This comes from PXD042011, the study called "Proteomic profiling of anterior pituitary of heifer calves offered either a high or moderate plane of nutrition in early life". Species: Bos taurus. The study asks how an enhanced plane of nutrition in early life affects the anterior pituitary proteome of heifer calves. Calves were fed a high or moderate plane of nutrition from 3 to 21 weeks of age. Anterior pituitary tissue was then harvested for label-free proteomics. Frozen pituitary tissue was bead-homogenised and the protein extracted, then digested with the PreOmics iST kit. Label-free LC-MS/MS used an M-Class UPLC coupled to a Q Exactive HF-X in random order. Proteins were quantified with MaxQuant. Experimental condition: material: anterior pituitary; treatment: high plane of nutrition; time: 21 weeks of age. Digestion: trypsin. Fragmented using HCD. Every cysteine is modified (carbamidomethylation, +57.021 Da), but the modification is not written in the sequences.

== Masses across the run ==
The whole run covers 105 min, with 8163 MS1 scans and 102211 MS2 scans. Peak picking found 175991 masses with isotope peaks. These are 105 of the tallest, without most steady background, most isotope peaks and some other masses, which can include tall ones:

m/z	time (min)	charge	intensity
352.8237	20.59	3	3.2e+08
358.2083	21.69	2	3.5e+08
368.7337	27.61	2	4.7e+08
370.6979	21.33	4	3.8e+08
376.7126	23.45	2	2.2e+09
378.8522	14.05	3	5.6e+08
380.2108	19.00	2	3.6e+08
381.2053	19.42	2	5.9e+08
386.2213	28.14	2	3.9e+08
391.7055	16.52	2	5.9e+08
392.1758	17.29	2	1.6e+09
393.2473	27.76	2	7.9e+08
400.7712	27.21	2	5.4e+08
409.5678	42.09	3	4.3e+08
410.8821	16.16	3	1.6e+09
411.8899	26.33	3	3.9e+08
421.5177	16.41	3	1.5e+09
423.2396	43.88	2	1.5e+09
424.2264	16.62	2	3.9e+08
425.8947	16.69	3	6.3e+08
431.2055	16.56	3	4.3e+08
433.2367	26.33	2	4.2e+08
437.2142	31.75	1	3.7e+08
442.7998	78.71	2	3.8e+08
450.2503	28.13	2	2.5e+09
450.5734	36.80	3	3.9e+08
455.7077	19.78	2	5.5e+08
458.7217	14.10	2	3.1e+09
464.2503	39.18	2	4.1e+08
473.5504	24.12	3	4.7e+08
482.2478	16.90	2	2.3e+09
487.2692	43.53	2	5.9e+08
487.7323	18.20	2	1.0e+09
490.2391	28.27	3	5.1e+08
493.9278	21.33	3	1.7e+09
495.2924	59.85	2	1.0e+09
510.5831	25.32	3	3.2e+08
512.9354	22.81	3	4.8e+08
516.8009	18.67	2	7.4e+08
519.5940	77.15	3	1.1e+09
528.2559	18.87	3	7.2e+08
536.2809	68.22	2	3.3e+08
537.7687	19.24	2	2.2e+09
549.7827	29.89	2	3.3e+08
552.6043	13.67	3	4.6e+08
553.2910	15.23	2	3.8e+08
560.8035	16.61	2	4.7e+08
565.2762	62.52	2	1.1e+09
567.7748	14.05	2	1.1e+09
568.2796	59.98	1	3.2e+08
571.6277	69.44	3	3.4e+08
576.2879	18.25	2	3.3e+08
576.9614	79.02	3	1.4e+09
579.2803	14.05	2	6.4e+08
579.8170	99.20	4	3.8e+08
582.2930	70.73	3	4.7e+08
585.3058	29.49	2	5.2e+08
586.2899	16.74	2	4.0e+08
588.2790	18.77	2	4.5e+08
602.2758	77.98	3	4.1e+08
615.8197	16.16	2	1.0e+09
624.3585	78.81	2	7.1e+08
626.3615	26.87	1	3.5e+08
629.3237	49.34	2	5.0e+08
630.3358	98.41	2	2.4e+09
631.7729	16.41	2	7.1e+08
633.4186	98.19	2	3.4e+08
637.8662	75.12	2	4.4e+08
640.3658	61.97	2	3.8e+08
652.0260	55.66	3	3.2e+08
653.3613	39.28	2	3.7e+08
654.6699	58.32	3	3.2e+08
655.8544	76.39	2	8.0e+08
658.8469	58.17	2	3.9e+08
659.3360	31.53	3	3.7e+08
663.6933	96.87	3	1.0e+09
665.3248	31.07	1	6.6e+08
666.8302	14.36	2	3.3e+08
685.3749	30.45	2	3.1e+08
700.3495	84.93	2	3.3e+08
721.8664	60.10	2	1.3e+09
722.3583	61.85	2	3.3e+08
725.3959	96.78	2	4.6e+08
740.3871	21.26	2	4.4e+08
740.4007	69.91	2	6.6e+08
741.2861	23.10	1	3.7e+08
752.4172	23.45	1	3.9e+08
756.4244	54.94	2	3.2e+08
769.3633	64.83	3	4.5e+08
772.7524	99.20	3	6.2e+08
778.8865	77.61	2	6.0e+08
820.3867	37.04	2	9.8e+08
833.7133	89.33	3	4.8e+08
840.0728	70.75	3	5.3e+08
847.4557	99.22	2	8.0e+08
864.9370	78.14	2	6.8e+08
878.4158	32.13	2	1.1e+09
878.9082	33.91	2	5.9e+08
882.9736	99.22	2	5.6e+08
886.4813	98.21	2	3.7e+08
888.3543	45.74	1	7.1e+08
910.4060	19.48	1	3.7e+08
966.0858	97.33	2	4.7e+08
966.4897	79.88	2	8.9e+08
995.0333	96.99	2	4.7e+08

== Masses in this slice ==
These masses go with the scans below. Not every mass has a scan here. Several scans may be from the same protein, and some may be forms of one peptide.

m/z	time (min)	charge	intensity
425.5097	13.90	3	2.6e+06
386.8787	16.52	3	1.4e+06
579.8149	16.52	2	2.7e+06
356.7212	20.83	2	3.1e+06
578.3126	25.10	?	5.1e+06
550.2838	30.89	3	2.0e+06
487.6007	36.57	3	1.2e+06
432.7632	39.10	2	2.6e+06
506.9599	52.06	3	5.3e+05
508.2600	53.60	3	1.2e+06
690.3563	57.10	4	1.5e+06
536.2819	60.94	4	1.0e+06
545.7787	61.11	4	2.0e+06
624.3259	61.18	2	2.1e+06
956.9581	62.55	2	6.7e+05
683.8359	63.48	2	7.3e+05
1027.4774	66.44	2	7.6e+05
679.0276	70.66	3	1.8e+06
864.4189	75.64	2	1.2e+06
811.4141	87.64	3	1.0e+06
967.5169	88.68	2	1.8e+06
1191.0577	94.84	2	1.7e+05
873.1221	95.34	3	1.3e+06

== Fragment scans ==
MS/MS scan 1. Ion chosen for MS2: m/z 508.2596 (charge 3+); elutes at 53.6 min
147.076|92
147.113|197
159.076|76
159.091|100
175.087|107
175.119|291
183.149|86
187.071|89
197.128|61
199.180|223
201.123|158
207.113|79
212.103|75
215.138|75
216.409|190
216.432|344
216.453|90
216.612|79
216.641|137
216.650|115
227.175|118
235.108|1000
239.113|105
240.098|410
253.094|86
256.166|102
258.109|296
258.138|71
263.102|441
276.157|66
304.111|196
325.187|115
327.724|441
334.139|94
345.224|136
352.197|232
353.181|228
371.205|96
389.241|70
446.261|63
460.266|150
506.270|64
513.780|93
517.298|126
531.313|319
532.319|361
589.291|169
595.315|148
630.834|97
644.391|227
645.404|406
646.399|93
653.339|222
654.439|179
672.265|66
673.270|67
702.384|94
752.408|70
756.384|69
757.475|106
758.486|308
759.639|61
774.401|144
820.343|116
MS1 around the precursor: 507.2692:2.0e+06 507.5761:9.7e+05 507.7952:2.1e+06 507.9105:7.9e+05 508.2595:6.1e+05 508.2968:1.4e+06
Ranking:
* DFAYGEADPLIRR: 0.90
Assigned peaks: 235.108 a2, 263.102 b2, 327.724 y5++, 175.119 y1, 654.439 y5, 595.315 y10++, 630.834 y11++, 334.139 b3, 513.780 y9++
Looks chimeric with: EQILAALEK, charge 2, m/z 507.80; its peaks: 147.113 y1, 258.109 b2, 276.157 y2, 389.241 y3, 531.313 y5, 644.391 y6, 757.475 y7

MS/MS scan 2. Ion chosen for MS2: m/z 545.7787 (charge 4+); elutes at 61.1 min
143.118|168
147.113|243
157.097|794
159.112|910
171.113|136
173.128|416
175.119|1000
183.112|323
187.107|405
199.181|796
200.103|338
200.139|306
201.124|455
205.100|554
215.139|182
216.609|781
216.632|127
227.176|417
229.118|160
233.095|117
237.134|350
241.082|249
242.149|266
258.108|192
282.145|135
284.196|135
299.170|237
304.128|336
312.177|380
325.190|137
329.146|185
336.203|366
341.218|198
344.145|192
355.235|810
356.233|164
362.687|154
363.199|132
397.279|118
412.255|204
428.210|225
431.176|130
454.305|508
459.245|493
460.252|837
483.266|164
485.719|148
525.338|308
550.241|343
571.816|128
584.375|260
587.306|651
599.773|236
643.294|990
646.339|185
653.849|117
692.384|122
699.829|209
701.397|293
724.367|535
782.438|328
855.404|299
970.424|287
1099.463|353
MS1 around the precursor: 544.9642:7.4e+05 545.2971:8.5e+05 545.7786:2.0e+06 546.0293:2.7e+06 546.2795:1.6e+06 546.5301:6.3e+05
Ranking:
* ILQVAQELSVEDMHQFHR: 0.99
Assigned peaks: 175.119 y1, 643.294 y10++, 159.112 SV-CO internal, 355.235 b3, 199.181 a2, 587.306 y4, 724.367 y5, 454.305 b4, 459.245 y3, 201.124 LS internal, 227.176 b2, 173.128 LS-CO internal, 187.107 SV internal, 312.177 y2, 1099.463 y8, 550.241 y8++, 200.103 AQ internal, 782.438 b7, 183.112 LS-H2O internal, 525.338 b5, 855.404 y6, 970.424 y7, 242.149 LQ internal, 299.170 QVA internal, 599.773 y9++, 428.210 y6++, 699.829 y11++, 412.255 LQVA internal, 341.218 LQV internal, 258.108 QE internal, 344.145 VED internal, 329.146 AQE internal, 143.118 VA-CO internal, 229.118 VE internal, 362.687 y5++, 485.719 y7++, 171.113 VA internal, 431.176 SVED internal

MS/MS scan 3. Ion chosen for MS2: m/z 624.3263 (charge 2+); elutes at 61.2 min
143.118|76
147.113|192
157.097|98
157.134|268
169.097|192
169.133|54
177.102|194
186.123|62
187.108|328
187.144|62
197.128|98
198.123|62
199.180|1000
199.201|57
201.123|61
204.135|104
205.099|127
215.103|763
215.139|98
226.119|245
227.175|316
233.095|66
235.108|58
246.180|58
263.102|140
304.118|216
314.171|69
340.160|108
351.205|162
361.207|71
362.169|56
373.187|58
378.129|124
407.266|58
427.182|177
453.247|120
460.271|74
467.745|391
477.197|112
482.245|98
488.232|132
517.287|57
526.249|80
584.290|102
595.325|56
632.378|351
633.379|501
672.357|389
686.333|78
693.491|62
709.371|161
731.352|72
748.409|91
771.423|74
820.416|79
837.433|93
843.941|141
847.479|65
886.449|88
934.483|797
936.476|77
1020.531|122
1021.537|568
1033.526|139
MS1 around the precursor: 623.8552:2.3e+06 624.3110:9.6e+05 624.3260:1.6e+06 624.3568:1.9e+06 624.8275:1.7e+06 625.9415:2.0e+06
Ranking:
* VDVPQNLMFGK: 0.99
Assigned peaks: 934.483 y8, 215.103 b2, 467.745 y8++, 187.108 a2, 147.113 y1, 351.205 y3, 709.371 y6, 453.247 PQNL internal, 340.160 PQN internal, 204.135 y2, 584.290 PQNLM internal, 482.245 y4, 837.433 y7, 748.409 b7-H2O, 731.352 PQNLMF internal, 314.171 b3, 186.123 y2-H2O, 595.325 y5

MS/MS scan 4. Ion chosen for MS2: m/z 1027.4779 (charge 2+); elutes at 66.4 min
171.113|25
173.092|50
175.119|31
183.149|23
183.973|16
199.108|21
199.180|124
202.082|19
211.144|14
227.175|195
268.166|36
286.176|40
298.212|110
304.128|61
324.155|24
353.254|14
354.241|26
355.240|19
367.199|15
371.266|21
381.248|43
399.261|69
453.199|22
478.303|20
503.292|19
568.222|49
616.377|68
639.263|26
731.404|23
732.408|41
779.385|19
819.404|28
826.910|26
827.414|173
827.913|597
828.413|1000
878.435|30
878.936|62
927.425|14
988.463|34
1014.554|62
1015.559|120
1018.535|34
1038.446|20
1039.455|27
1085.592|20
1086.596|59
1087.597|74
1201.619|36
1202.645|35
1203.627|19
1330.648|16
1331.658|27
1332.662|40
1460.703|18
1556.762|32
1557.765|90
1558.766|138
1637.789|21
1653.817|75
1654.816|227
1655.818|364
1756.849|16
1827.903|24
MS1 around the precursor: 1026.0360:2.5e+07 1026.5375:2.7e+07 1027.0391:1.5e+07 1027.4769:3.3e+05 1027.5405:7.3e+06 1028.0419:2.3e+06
Ranking:
* NSPNELEVHAIQLENSEM: 0.60
Assigned peaks: 1558.766 b14-NH3 13C, 1557.765 b14-NH3, 1332.662 b12, 1556.762 b14-H2O, 779.385 b14-NH3++, 202.082 b2
Looks chimeric with: ILATPPEEDAPSVDITNIR, charge 2, m/z 1026.04; its peaks: 175.119 y1, 227.175 b2, 298.212 b3, 399.261 b4, 503.292 y4, 616.377 y5, 731.404 y6, 1014.554 y9, 1085.592 y10

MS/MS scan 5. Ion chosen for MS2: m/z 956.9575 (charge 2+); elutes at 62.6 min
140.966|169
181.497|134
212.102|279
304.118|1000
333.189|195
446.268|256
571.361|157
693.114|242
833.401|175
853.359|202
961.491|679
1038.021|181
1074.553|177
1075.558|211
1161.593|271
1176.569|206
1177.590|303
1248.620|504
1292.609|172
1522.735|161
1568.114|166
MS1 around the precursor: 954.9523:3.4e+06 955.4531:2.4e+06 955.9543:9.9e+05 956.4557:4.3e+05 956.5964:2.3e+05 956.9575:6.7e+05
Ranking:
* GMTTCLSSLGAQCVIASR at M+1: 0.90
Assigned peaks: 961.491 y9, 1248.620 y12, 1161.593 y11, 446.268 y4, 1075.558 y10 13C, 333.189 y3, 1074.553 y10

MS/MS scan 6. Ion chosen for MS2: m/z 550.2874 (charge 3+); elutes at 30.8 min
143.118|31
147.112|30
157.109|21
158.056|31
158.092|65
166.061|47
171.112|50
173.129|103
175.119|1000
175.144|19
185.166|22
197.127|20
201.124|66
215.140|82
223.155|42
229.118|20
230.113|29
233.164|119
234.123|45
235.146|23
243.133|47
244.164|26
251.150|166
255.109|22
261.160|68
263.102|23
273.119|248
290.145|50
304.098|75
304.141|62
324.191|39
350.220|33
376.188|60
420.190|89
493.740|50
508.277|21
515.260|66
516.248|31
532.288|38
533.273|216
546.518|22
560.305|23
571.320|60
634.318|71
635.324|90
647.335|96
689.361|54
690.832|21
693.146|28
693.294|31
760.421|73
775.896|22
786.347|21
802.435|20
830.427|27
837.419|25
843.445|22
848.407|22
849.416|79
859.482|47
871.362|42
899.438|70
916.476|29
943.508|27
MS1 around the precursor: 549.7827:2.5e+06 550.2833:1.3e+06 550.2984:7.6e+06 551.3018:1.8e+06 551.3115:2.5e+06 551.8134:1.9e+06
Ranking: unknown

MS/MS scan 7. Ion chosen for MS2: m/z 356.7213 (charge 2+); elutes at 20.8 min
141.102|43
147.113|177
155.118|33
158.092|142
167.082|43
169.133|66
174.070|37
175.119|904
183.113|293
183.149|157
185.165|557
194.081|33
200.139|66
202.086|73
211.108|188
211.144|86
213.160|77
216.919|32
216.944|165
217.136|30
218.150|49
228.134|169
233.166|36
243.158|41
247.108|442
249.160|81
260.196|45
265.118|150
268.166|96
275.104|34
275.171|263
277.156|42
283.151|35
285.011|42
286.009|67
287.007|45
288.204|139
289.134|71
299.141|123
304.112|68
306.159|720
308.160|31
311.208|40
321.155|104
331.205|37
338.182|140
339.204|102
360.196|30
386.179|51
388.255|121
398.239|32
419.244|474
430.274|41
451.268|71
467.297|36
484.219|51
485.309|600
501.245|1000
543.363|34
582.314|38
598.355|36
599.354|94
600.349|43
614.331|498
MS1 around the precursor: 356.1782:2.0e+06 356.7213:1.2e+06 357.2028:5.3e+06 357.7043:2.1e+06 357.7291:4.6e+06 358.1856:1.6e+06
Ranking:
* LNPLGAK: 0.99
Assigned peaks: 485.309 y5, 275.171 y3, 211.108 b2-NH3, 147.113 y1, 228.134 b2, 388.255 y4, 599.354 y6, 200.139 a2, 218.150 y2, 243.158 y5++, 308.160 b3-NH3

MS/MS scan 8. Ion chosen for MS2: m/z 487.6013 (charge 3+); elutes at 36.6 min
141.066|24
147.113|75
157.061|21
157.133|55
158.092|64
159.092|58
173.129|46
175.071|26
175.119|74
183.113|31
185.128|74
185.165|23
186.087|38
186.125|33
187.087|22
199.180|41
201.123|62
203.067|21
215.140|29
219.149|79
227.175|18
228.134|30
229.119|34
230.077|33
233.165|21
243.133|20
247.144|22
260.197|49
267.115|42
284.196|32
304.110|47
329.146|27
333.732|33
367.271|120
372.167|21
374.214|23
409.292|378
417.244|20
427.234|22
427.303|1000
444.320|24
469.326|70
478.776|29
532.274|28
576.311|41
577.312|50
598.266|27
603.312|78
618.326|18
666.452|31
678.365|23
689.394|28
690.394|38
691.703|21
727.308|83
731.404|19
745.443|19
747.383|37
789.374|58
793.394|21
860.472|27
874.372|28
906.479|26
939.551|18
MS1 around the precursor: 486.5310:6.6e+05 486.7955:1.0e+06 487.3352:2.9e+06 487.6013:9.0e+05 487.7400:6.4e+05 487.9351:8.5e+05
Ranking:
* LDNVLLDHSGHIK: 0.90
Assigned peaks: 147.113 y1, 201.123 a2, 260.197 y2, 229.119 b2, 906.479 y8, 678.365 y6, 793.394 y7

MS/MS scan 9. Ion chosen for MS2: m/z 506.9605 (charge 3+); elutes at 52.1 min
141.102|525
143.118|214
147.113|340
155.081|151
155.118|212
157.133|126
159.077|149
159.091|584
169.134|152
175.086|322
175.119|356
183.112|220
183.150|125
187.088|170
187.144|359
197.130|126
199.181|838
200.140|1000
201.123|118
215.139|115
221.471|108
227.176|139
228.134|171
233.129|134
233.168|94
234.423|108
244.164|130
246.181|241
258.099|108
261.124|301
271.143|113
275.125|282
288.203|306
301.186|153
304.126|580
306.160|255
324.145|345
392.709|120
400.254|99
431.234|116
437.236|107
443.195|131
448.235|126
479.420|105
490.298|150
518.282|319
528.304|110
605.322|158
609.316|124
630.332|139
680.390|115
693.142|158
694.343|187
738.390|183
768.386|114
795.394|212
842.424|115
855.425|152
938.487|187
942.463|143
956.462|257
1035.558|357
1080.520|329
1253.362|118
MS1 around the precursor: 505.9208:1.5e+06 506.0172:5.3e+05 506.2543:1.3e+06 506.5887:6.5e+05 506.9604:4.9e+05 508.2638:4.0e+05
Ranking:
* LISGLPSLNHSVGPK: 0.99
Assigned peaks: 199.181 a2, 1035.558 y10, 147.113 y1, 518.282 y10++, 738.390 y7, 301.186 y3, 227.176 b2, 244.164 y2, 400.254 y4

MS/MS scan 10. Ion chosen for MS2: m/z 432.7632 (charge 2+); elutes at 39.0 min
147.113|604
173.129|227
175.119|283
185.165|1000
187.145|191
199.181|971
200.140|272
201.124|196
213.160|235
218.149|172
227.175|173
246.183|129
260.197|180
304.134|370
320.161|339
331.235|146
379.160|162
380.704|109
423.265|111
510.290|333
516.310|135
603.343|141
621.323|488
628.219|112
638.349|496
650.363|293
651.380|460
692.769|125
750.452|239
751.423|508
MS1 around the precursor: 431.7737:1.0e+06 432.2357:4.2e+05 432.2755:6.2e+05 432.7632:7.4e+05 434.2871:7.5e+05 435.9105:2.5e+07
Ranking:
* LLQSYLK: 0.99
Assigned peaks: 199.181 a2, 147.113 y1, 638.349 y5, 621.323 y5-NH3, 510.290 y4, 260.197 y2, 227.175 b2, 379.160 QSY internal, 423.265 y3

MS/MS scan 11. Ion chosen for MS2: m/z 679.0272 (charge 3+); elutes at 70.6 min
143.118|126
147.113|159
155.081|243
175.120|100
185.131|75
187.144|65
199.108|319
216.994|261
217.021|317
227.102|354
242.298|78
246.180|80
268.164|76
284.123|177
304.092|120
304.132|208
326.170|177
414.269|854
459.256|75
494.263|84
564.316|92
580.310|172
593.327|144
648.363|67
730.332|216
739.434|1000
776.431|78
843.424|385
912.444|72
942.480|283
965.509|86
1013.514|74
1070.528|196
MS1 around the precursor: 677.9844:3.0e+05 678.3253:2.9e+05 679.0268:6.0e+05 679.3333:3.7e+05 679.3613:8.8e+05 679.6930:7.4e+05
Ranking:
* AVGMHSFLVAGPEPLDPAVK: 0.90
Assigned peaks: 739.434 y7, 414.269 y4, 843.424 b8, 227.102 PE internal, 199.108 PE-CO internal, 942.480 b9, 155.081 GP internal, 730.332 b7, 1070.528 b11, 326.170 PLD internal, 284.123 GPE internal, 147.113 y1, 593.327 PLDPAV internal, 143.118 a2, 246.180 y2, 268.164 PAV internal, 1013.514 b10

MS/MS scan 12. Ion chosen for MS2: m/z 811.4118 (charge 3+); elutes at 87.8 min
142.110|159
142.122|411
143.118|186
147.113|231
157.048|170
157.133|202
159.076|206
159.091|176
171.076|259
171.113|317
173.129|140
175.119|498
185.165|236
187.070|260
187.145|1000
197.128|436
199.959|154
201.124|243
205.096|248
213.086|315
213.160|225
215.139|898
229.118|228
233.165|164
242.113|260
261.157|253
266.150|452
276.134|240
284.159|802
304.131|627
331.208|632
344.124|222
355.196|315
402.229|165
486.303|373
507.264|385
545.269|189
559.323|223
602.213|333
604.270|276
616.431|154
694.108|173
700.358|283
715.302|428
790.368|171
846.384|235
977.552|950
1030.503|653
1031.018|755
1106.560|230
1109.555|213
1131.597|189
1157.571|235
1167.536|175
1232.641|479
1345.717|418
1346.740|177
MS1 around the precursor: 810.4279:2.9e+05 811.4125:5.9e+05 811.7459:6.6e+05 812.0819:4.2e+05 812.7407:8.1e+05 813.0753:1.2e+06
Ranking:
* ITSAPDMEEILTESEVKLDGVR: 0.90
Assigned peaks: 187.145 a2, 215.139 b2, 284.159 b3-H2O, 1030.503 y18++, 331.208 y3, 175.119 y1, 1232.641 y11, 197.128 b2-H2O, 1345.717 y12, 602.213 PDMEE internal, 355.196 b4-H2O, 559.323 y5, 344.124 PDM internal, 1109.555 y20++, 1131.597 y10

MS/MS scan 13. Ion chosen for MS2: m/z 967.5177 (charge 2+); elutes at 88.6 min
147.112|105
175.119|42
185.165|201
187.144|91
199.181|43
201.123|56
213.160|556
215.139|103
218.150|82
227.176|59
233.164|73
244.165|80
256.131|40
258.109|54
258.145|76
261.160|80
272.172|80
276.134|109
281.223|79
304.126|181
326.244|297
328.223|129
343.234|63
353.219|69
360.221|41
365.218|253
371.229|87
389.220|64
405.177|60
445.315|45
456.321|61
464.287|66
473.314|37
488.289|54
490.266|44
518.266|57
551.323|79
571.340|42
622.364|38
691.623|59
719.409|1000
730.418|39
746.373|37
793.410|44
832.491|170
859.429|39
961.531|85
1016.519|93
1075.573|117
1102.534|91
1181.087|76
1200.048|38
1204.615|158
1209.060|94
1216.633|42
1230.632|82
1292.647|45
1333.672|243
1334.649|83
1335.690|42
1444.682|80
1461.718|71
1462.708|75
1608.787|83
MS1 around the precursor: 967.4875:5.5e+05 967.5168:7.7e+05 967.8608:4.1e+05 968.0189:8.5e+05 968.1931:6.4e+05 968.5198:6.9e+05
Ranking:
* VLIFQEENEIPASVFAK: 0.99
Assigned peaks: 719.409 y7, 213.160 b2, 326.244 b3, 365.218 y3, 1333.672 y12, 185.165 a2, 832.491 y8, 1204.615 y11, 1075.573 y10, 276.134 FQ internal, 147.112 y1, 1102.534 b9, 961.531 y9, 1608.787 y14, 218.150 y2, 261.160 IF internal, 1444.682 y13-NH3, 551.323 y5, 258.145 ASV internal, 1462.708 y13 13C, 233.164 IF-CO internal, 1461.718 y13, 464.287 y4, 389.220 IFQ internal, 405.177 FQE internal, 227.176 LI internal, 201.123 y2-NH3, 258.109 QE internal, 445.315 a4, 199.181 LI-CO internal, 256.131 PAS internal, 730.418 b6, 622.364 y6, 473.314 b4

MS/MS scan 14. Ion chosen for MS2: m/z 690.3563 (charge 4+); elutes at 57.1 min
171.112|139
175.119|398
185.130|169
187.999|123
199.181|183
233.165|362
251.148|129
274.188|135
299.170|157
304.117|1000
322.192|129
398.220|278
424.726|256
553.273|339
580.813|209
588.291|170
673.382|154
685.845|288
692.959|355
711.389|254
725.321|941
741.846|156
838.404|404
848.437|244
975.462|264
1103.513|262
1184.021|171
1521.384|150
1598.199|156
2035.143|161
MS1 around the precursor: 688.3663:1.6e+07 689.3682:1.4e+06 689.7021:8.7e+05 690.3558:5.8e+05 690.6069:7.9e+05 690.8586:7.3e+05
Ranking:
* IFHEALHLAQVEPAVGAHIGDSYQR: 0.90
Assigned peaks: 725.321 y6, 838.404 y7, 175.119 y1, 233.165 a2, 553.273 y4, 685.845 y13++, 398.220 b3, 975.462 y8, 1103.513 y10, 424.726 b7++, 711.389 b6, 848.437 b7, 580.813 b10++, 185.130 AL internal, 299.170 AQV internal, 741.846 y14-NH3++, 171.112 AV internal, 251.148 LH internal

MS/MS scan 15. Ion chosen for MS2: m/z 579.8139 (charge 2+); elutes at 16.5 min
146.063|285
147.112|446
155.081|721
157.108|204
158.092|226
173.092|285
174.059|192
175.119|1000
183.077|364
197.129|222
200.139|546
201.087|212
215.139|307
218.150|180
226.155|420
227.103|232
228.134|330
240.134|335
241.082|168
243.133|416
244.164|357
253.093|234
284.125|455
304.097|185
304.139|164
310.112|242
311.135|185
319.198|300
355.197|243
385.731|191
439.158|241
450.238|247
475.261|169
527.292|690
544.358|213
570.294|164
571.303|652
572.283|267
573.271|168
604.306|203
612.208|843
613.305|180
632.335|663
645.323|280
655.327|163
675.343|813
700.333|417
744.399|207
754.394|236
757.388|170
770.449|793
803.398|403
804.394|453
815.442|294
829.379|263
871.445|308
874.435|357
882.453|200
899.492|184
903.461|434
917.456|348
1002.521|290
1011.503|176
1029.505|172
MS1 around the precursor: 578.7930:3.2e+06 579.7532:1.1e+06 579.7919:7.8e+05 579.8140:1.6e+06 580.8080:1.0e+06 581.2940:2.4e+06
Ranking:
* RALADTENLR: 0.90
Assigned peaks: 175.119 y1, 527.292 b5, 632.335 y5, 571.303 precursor-NH3++, 1002.521 y9, 158.092 y1-NH3, 157.108 y1-H2O, 757.388 b7

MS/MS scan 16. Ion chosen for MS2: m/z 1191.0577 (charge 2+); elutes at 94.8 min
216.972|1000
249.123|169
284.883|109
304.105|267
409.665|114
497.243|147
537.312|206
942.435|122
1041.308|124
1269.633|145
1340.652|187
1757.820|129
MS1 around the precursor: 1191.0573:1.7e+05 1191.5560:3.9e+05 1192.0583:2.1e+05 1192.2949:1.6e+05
Ranking:
* FTFTQSEAEADVLYNFSHFK: 0.90
Assigned peaks: 1340.652 y11, 249.123 b2, 497.243 b4, 1269.633 y10, 942.435 y7

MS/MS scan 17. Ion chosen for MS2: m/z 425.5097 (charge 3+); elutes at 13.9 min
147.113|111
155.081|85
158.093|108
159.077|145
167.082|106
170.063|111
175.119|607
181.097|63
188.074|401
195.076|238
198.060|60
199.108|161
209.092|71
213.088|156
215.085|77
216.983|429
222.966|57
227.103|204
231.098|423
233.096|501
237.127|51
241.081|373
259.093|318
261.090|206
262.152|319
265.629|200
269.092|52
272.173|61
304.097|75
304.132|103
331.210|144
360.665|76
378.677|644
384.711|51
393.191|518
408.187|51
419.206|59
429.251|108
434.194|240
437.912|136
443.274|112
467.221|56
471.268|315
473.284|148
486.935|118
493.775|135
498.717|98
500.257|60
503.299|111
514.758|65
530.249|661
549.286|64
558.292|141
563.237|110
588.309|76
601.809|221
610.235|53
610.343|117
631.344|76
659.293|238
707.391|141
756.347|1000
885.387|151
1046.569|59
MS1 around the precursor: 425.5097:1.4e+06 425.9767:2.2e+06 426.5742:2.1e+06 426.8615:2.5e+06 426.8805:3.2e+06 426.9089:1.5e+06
Ranking:
* MEEEPEHMSR: 0.99
Assigned peaks: 756.347 y6, 530.249 y4, 378.677 y6++, 175.119 y1, 393.191 y3, 233.096 a2, 231.098 EE-CO internal, 241.081 EE-H2O internal, 262.152 y2, 259.093 EE internal, 434.194 y7-H2O++, 659.293 y5, 261.090 b2, 227.103 EP internal, 265.629 y4++, 199.108 EP-CO internal, 885.387 y7, 563.237 y9-H2O++, 158.093 y1-NH3, 498.717 y8-H2O++, 209.092 EP-H2O internal
Looks chimeric with: RGGSLPPHAQVR, charge 3, m/z 425.57; its peaks: 471.268 b5, 473.284 y4, 610.343 y5, 707.391 y6

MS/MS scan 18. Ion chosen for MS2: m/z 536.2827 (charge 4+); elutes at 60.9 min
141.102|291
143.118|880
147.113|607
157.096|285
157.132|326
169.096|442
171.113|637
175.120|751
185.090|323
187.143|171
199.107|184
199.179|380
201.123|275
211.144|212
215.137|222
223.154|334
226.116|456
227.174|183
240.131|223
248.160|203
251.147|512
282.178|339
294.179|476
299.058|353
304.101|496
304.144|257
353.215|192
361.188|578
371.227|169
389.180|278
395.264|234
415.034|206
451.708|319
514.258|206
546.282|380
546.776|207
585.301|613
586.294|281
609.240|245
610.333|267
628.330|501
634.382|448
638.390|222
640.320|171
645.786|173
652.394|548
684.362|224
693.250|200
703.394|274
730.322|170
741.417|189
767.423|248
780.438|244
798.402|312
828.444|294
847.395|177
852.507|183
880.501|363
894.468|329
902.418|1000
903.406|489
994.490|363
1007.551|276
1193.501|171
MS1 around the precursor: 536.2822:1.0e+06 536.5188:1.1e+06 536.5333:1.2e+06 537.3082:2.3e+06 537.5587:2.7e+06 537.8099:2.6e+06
Ranking:
* EKLPLAISPAGYPCDHVFK: 0.90
Assigned peaks: 902.418 y7, 147.113 y1, 652.394 b6, 294.179 y2, 226.116 PAG internal, 634.382 b6-H2O, 282.178 b5-H2O++, 451.708 y7++, 798.402 b15-NH3++, 389.180 PAGY internal, 609.240 PCDHV internal, 395.264 LPLA internal, 240.131 b2-H2O, 353.215 b3-H2O, 852.507 b8, 645.786 y11++, 371.227 b3

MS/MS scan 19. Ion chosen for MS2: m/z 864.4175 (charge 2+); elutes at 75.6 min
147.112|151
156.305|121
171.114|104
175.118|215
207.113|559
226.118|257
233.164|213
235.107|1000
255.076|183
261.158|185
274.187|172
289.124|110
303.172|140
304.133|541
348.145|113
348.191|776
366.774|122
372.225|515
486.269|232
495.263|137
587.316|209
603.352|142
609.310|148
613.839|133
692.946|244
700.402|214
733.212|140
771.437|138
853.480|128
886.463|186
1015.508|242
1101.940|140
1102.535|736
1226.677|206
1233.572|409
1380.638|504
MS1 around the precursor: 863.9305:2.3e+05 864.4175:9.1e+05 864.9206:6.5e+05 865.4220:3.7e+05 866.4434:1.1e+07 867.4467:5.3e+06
Ranking:
* SFIFMSEDALTNPQK: 0.99
Assigned peaks: 235.107 b2, 348.191 b3, 1102.535 y10, 207.113 a2, 372.225 y3, 1380.638 y12, 1233.572 y11, 226.118 PQ internal, 1015.508 y9, 486.269 y4, 700.402 y6, 233.164 FI-CO internal, 587.316 y5, 886.463 y8, 261.158 FI internal, 147.112 y1, 771.437 y7, 495.263 b4

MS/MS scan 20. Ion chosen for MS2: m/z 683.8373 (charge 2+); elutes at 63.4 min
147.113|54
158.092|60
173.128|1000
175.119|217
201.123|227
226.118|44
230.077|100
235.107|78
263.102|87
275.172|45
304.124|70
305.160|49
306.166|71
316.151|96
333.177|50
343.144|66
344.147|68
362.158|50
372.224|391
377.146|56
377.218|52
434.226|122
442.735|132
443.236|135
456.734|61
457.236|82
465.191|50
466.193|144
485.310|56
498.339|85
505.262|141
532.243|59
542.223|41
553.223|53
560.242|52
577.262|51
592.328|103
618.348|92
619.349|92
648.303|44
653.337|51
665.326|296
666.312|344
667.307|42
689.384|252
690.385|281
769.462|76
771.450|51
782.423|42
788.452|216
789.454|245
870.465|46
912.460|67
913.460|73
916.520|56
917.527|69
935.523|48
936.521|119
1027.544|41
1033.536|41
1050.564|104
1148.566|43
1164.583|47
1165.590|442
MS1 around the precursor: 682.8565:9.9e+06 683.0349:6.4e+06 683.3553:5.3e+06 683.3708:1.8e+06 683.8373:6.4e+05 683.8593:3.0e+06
Against scan 1, this peptide measures about 156.10 Da lighter. The peaks in common include that scan's b2 and y1. Shifted by that mass: scan 1's y5 to 498.339 (y4 here).
Ranking:
* DFAYGEADPLIR: 0.90
Assigned peaks: 175.119 y1, 263.102 b2, 498.339 y4, 235.107 a2, 158.092 y1-NH3, 870.465 y8, 1033.536 y9
Looks chimeric with: TVDNFVALATGEK, charge 2, m/z 682.86; its peaks: 147.113 y1, 201.123 b2, 316.151 b3, 333.177 y3, 434.226 y4, 505.262 y5, 577.262 b5, 618.348 y6, 689.384 y7, 788.452 y8, 935.523 y9, 1164.583 y11

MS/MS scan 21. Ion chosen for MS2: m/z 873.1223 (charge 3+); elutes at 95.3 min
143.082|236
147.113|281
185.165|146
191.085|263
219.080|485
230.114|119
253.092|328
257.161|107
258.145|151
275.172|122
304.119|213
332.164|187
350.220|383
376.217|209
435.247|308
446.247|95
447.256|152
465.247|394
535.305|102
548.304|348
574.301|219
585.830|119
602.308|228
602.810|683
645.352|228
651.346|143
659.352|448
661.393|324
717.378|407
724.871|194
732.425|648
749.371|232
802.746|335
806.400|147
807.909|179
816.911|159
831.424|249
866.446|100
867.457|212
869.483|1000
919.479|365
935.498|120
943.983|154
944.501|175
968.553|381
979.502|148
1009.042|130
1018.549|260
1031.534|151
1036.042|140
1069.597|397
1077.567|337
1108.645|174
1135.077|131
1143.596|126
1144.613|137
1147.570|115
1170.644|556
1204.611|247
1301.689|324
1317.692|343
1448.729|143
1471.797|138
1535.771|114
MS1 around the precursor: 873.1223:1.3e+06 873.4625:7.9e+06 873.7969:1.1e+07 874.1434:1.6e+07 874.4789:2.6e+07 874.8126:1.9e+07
Ranking:
* SMIASAAITVHYLDLSLNPSGEVTK: 0.90
Assigned peaks: 219.080 b2, 717.378 y7, 147.113 y1, 191.085 a2, 831.424 y8, 602.308 y6-H2O, 867.457 precursor-NH3+++, 332.164 b3, 944.501 y9, 1031.534 y10, 258.145 y5-H2O++, 1144.613 y11, 1135.077 y22-NH3++, 1143.596 y22++, 230.114 ASA internal, 1535.771 y14

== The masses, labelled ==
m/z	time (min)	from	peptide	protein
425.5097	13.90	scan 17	MEEEPEHMSR	CGREF1
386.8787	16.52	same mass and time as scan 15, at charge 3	RALADTENLR	GRPEL1
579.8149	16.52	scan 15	RALADTENLR	GRPEL1
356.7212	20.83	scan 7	LNPLGAK	GRPEL1
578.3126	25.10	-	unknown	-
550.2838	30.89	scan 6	unknown	-
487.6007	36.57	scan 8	LDNVLLDHSGHIK	PRKCD
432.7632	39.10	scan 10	LLQSYLK	CGREF1
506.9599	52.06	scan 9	LISGLPSLNHSVGPK	NAA25
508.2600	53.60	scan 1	DFAYGEADPLIRR	TTLL12
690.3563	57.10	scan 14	IFHEALHLAQVEPAVGAHIGDSYQR	HDHD3
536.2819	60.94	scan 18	EKLPLAISPAGYPCDHVFK	TTLL12
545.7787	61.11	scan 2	ILQVAQELSVEDMHQFHR	TSNAX
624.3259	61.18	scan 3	VDVPQNLMFGK	ALCAM
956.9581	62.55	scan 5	GMTTCLSSLGAQCVIASR at M+1	DECR1
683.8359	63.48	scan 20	DFAYGEADPLIR	TTLL12
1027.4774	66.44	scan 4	NSPNELEVHAIQLENSEM (uncertain)	CGREF1, if the peptide is right
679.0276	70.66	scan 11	AVGMHSFLVAGPEPLDPAVK	HDHD3
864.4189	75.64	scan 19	SFIFMSEDALTNPQK	ARB2A
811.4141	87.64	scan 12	ITSAPDMEEILTESEVKLDGVR	TSNAX
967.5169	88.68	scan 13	VLIFQEENEIPASVFAK	CAVIN2
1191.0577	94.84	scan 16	FTFTQSEAEADVLYNFSHFK	TTLL12
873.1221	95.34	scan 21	SMIASAAITVHYLDLSLNPSGEVTK	ALCAM

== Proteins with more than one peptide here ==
- Scans 1, 16, 18 and 20: 4 peptides of Tubulin tyrosine ligase like 12 (TTLL12, Q08E58). These scans cover residues 252-264, 299-317 and 334-353 of its 655 residues.
- Scans 2 and 12: 2 peptides of Translin-associated protein X (TSNAX, G3MY03). These scans cover residues 75-96 and 99-116 of its 288 residues.
- Scans 3 and 21: 2 peptides of CD166 antigen (ALCAM, Q9BH13). These scans cover residues 45-55 and 320-344 of its 583 residues.
- Scans 7 and 15: 2 peptides of GrpE protein homolog 1, mitochondrial (GRPEL1, Q3SZC1). These scans cover residues 80-89 and 163-169 of its 217 residues.
- Scans 10 and 17: 2 peptides of Cell growth regulator with EF hand domain protein 1 (CGREF1, Q24JZ6). These scans cover residues 50-56 and 61-70 of its 262 residues. Scan 4 may belong here too.
- Scans 11 and 14: 2 peptides of Haloacid dehalogenase-like hydrolase domain-containing protein 3 (HDHD3, Q5E9D6). These scans cover residues 172-196 and 203-222 of its 251 residues.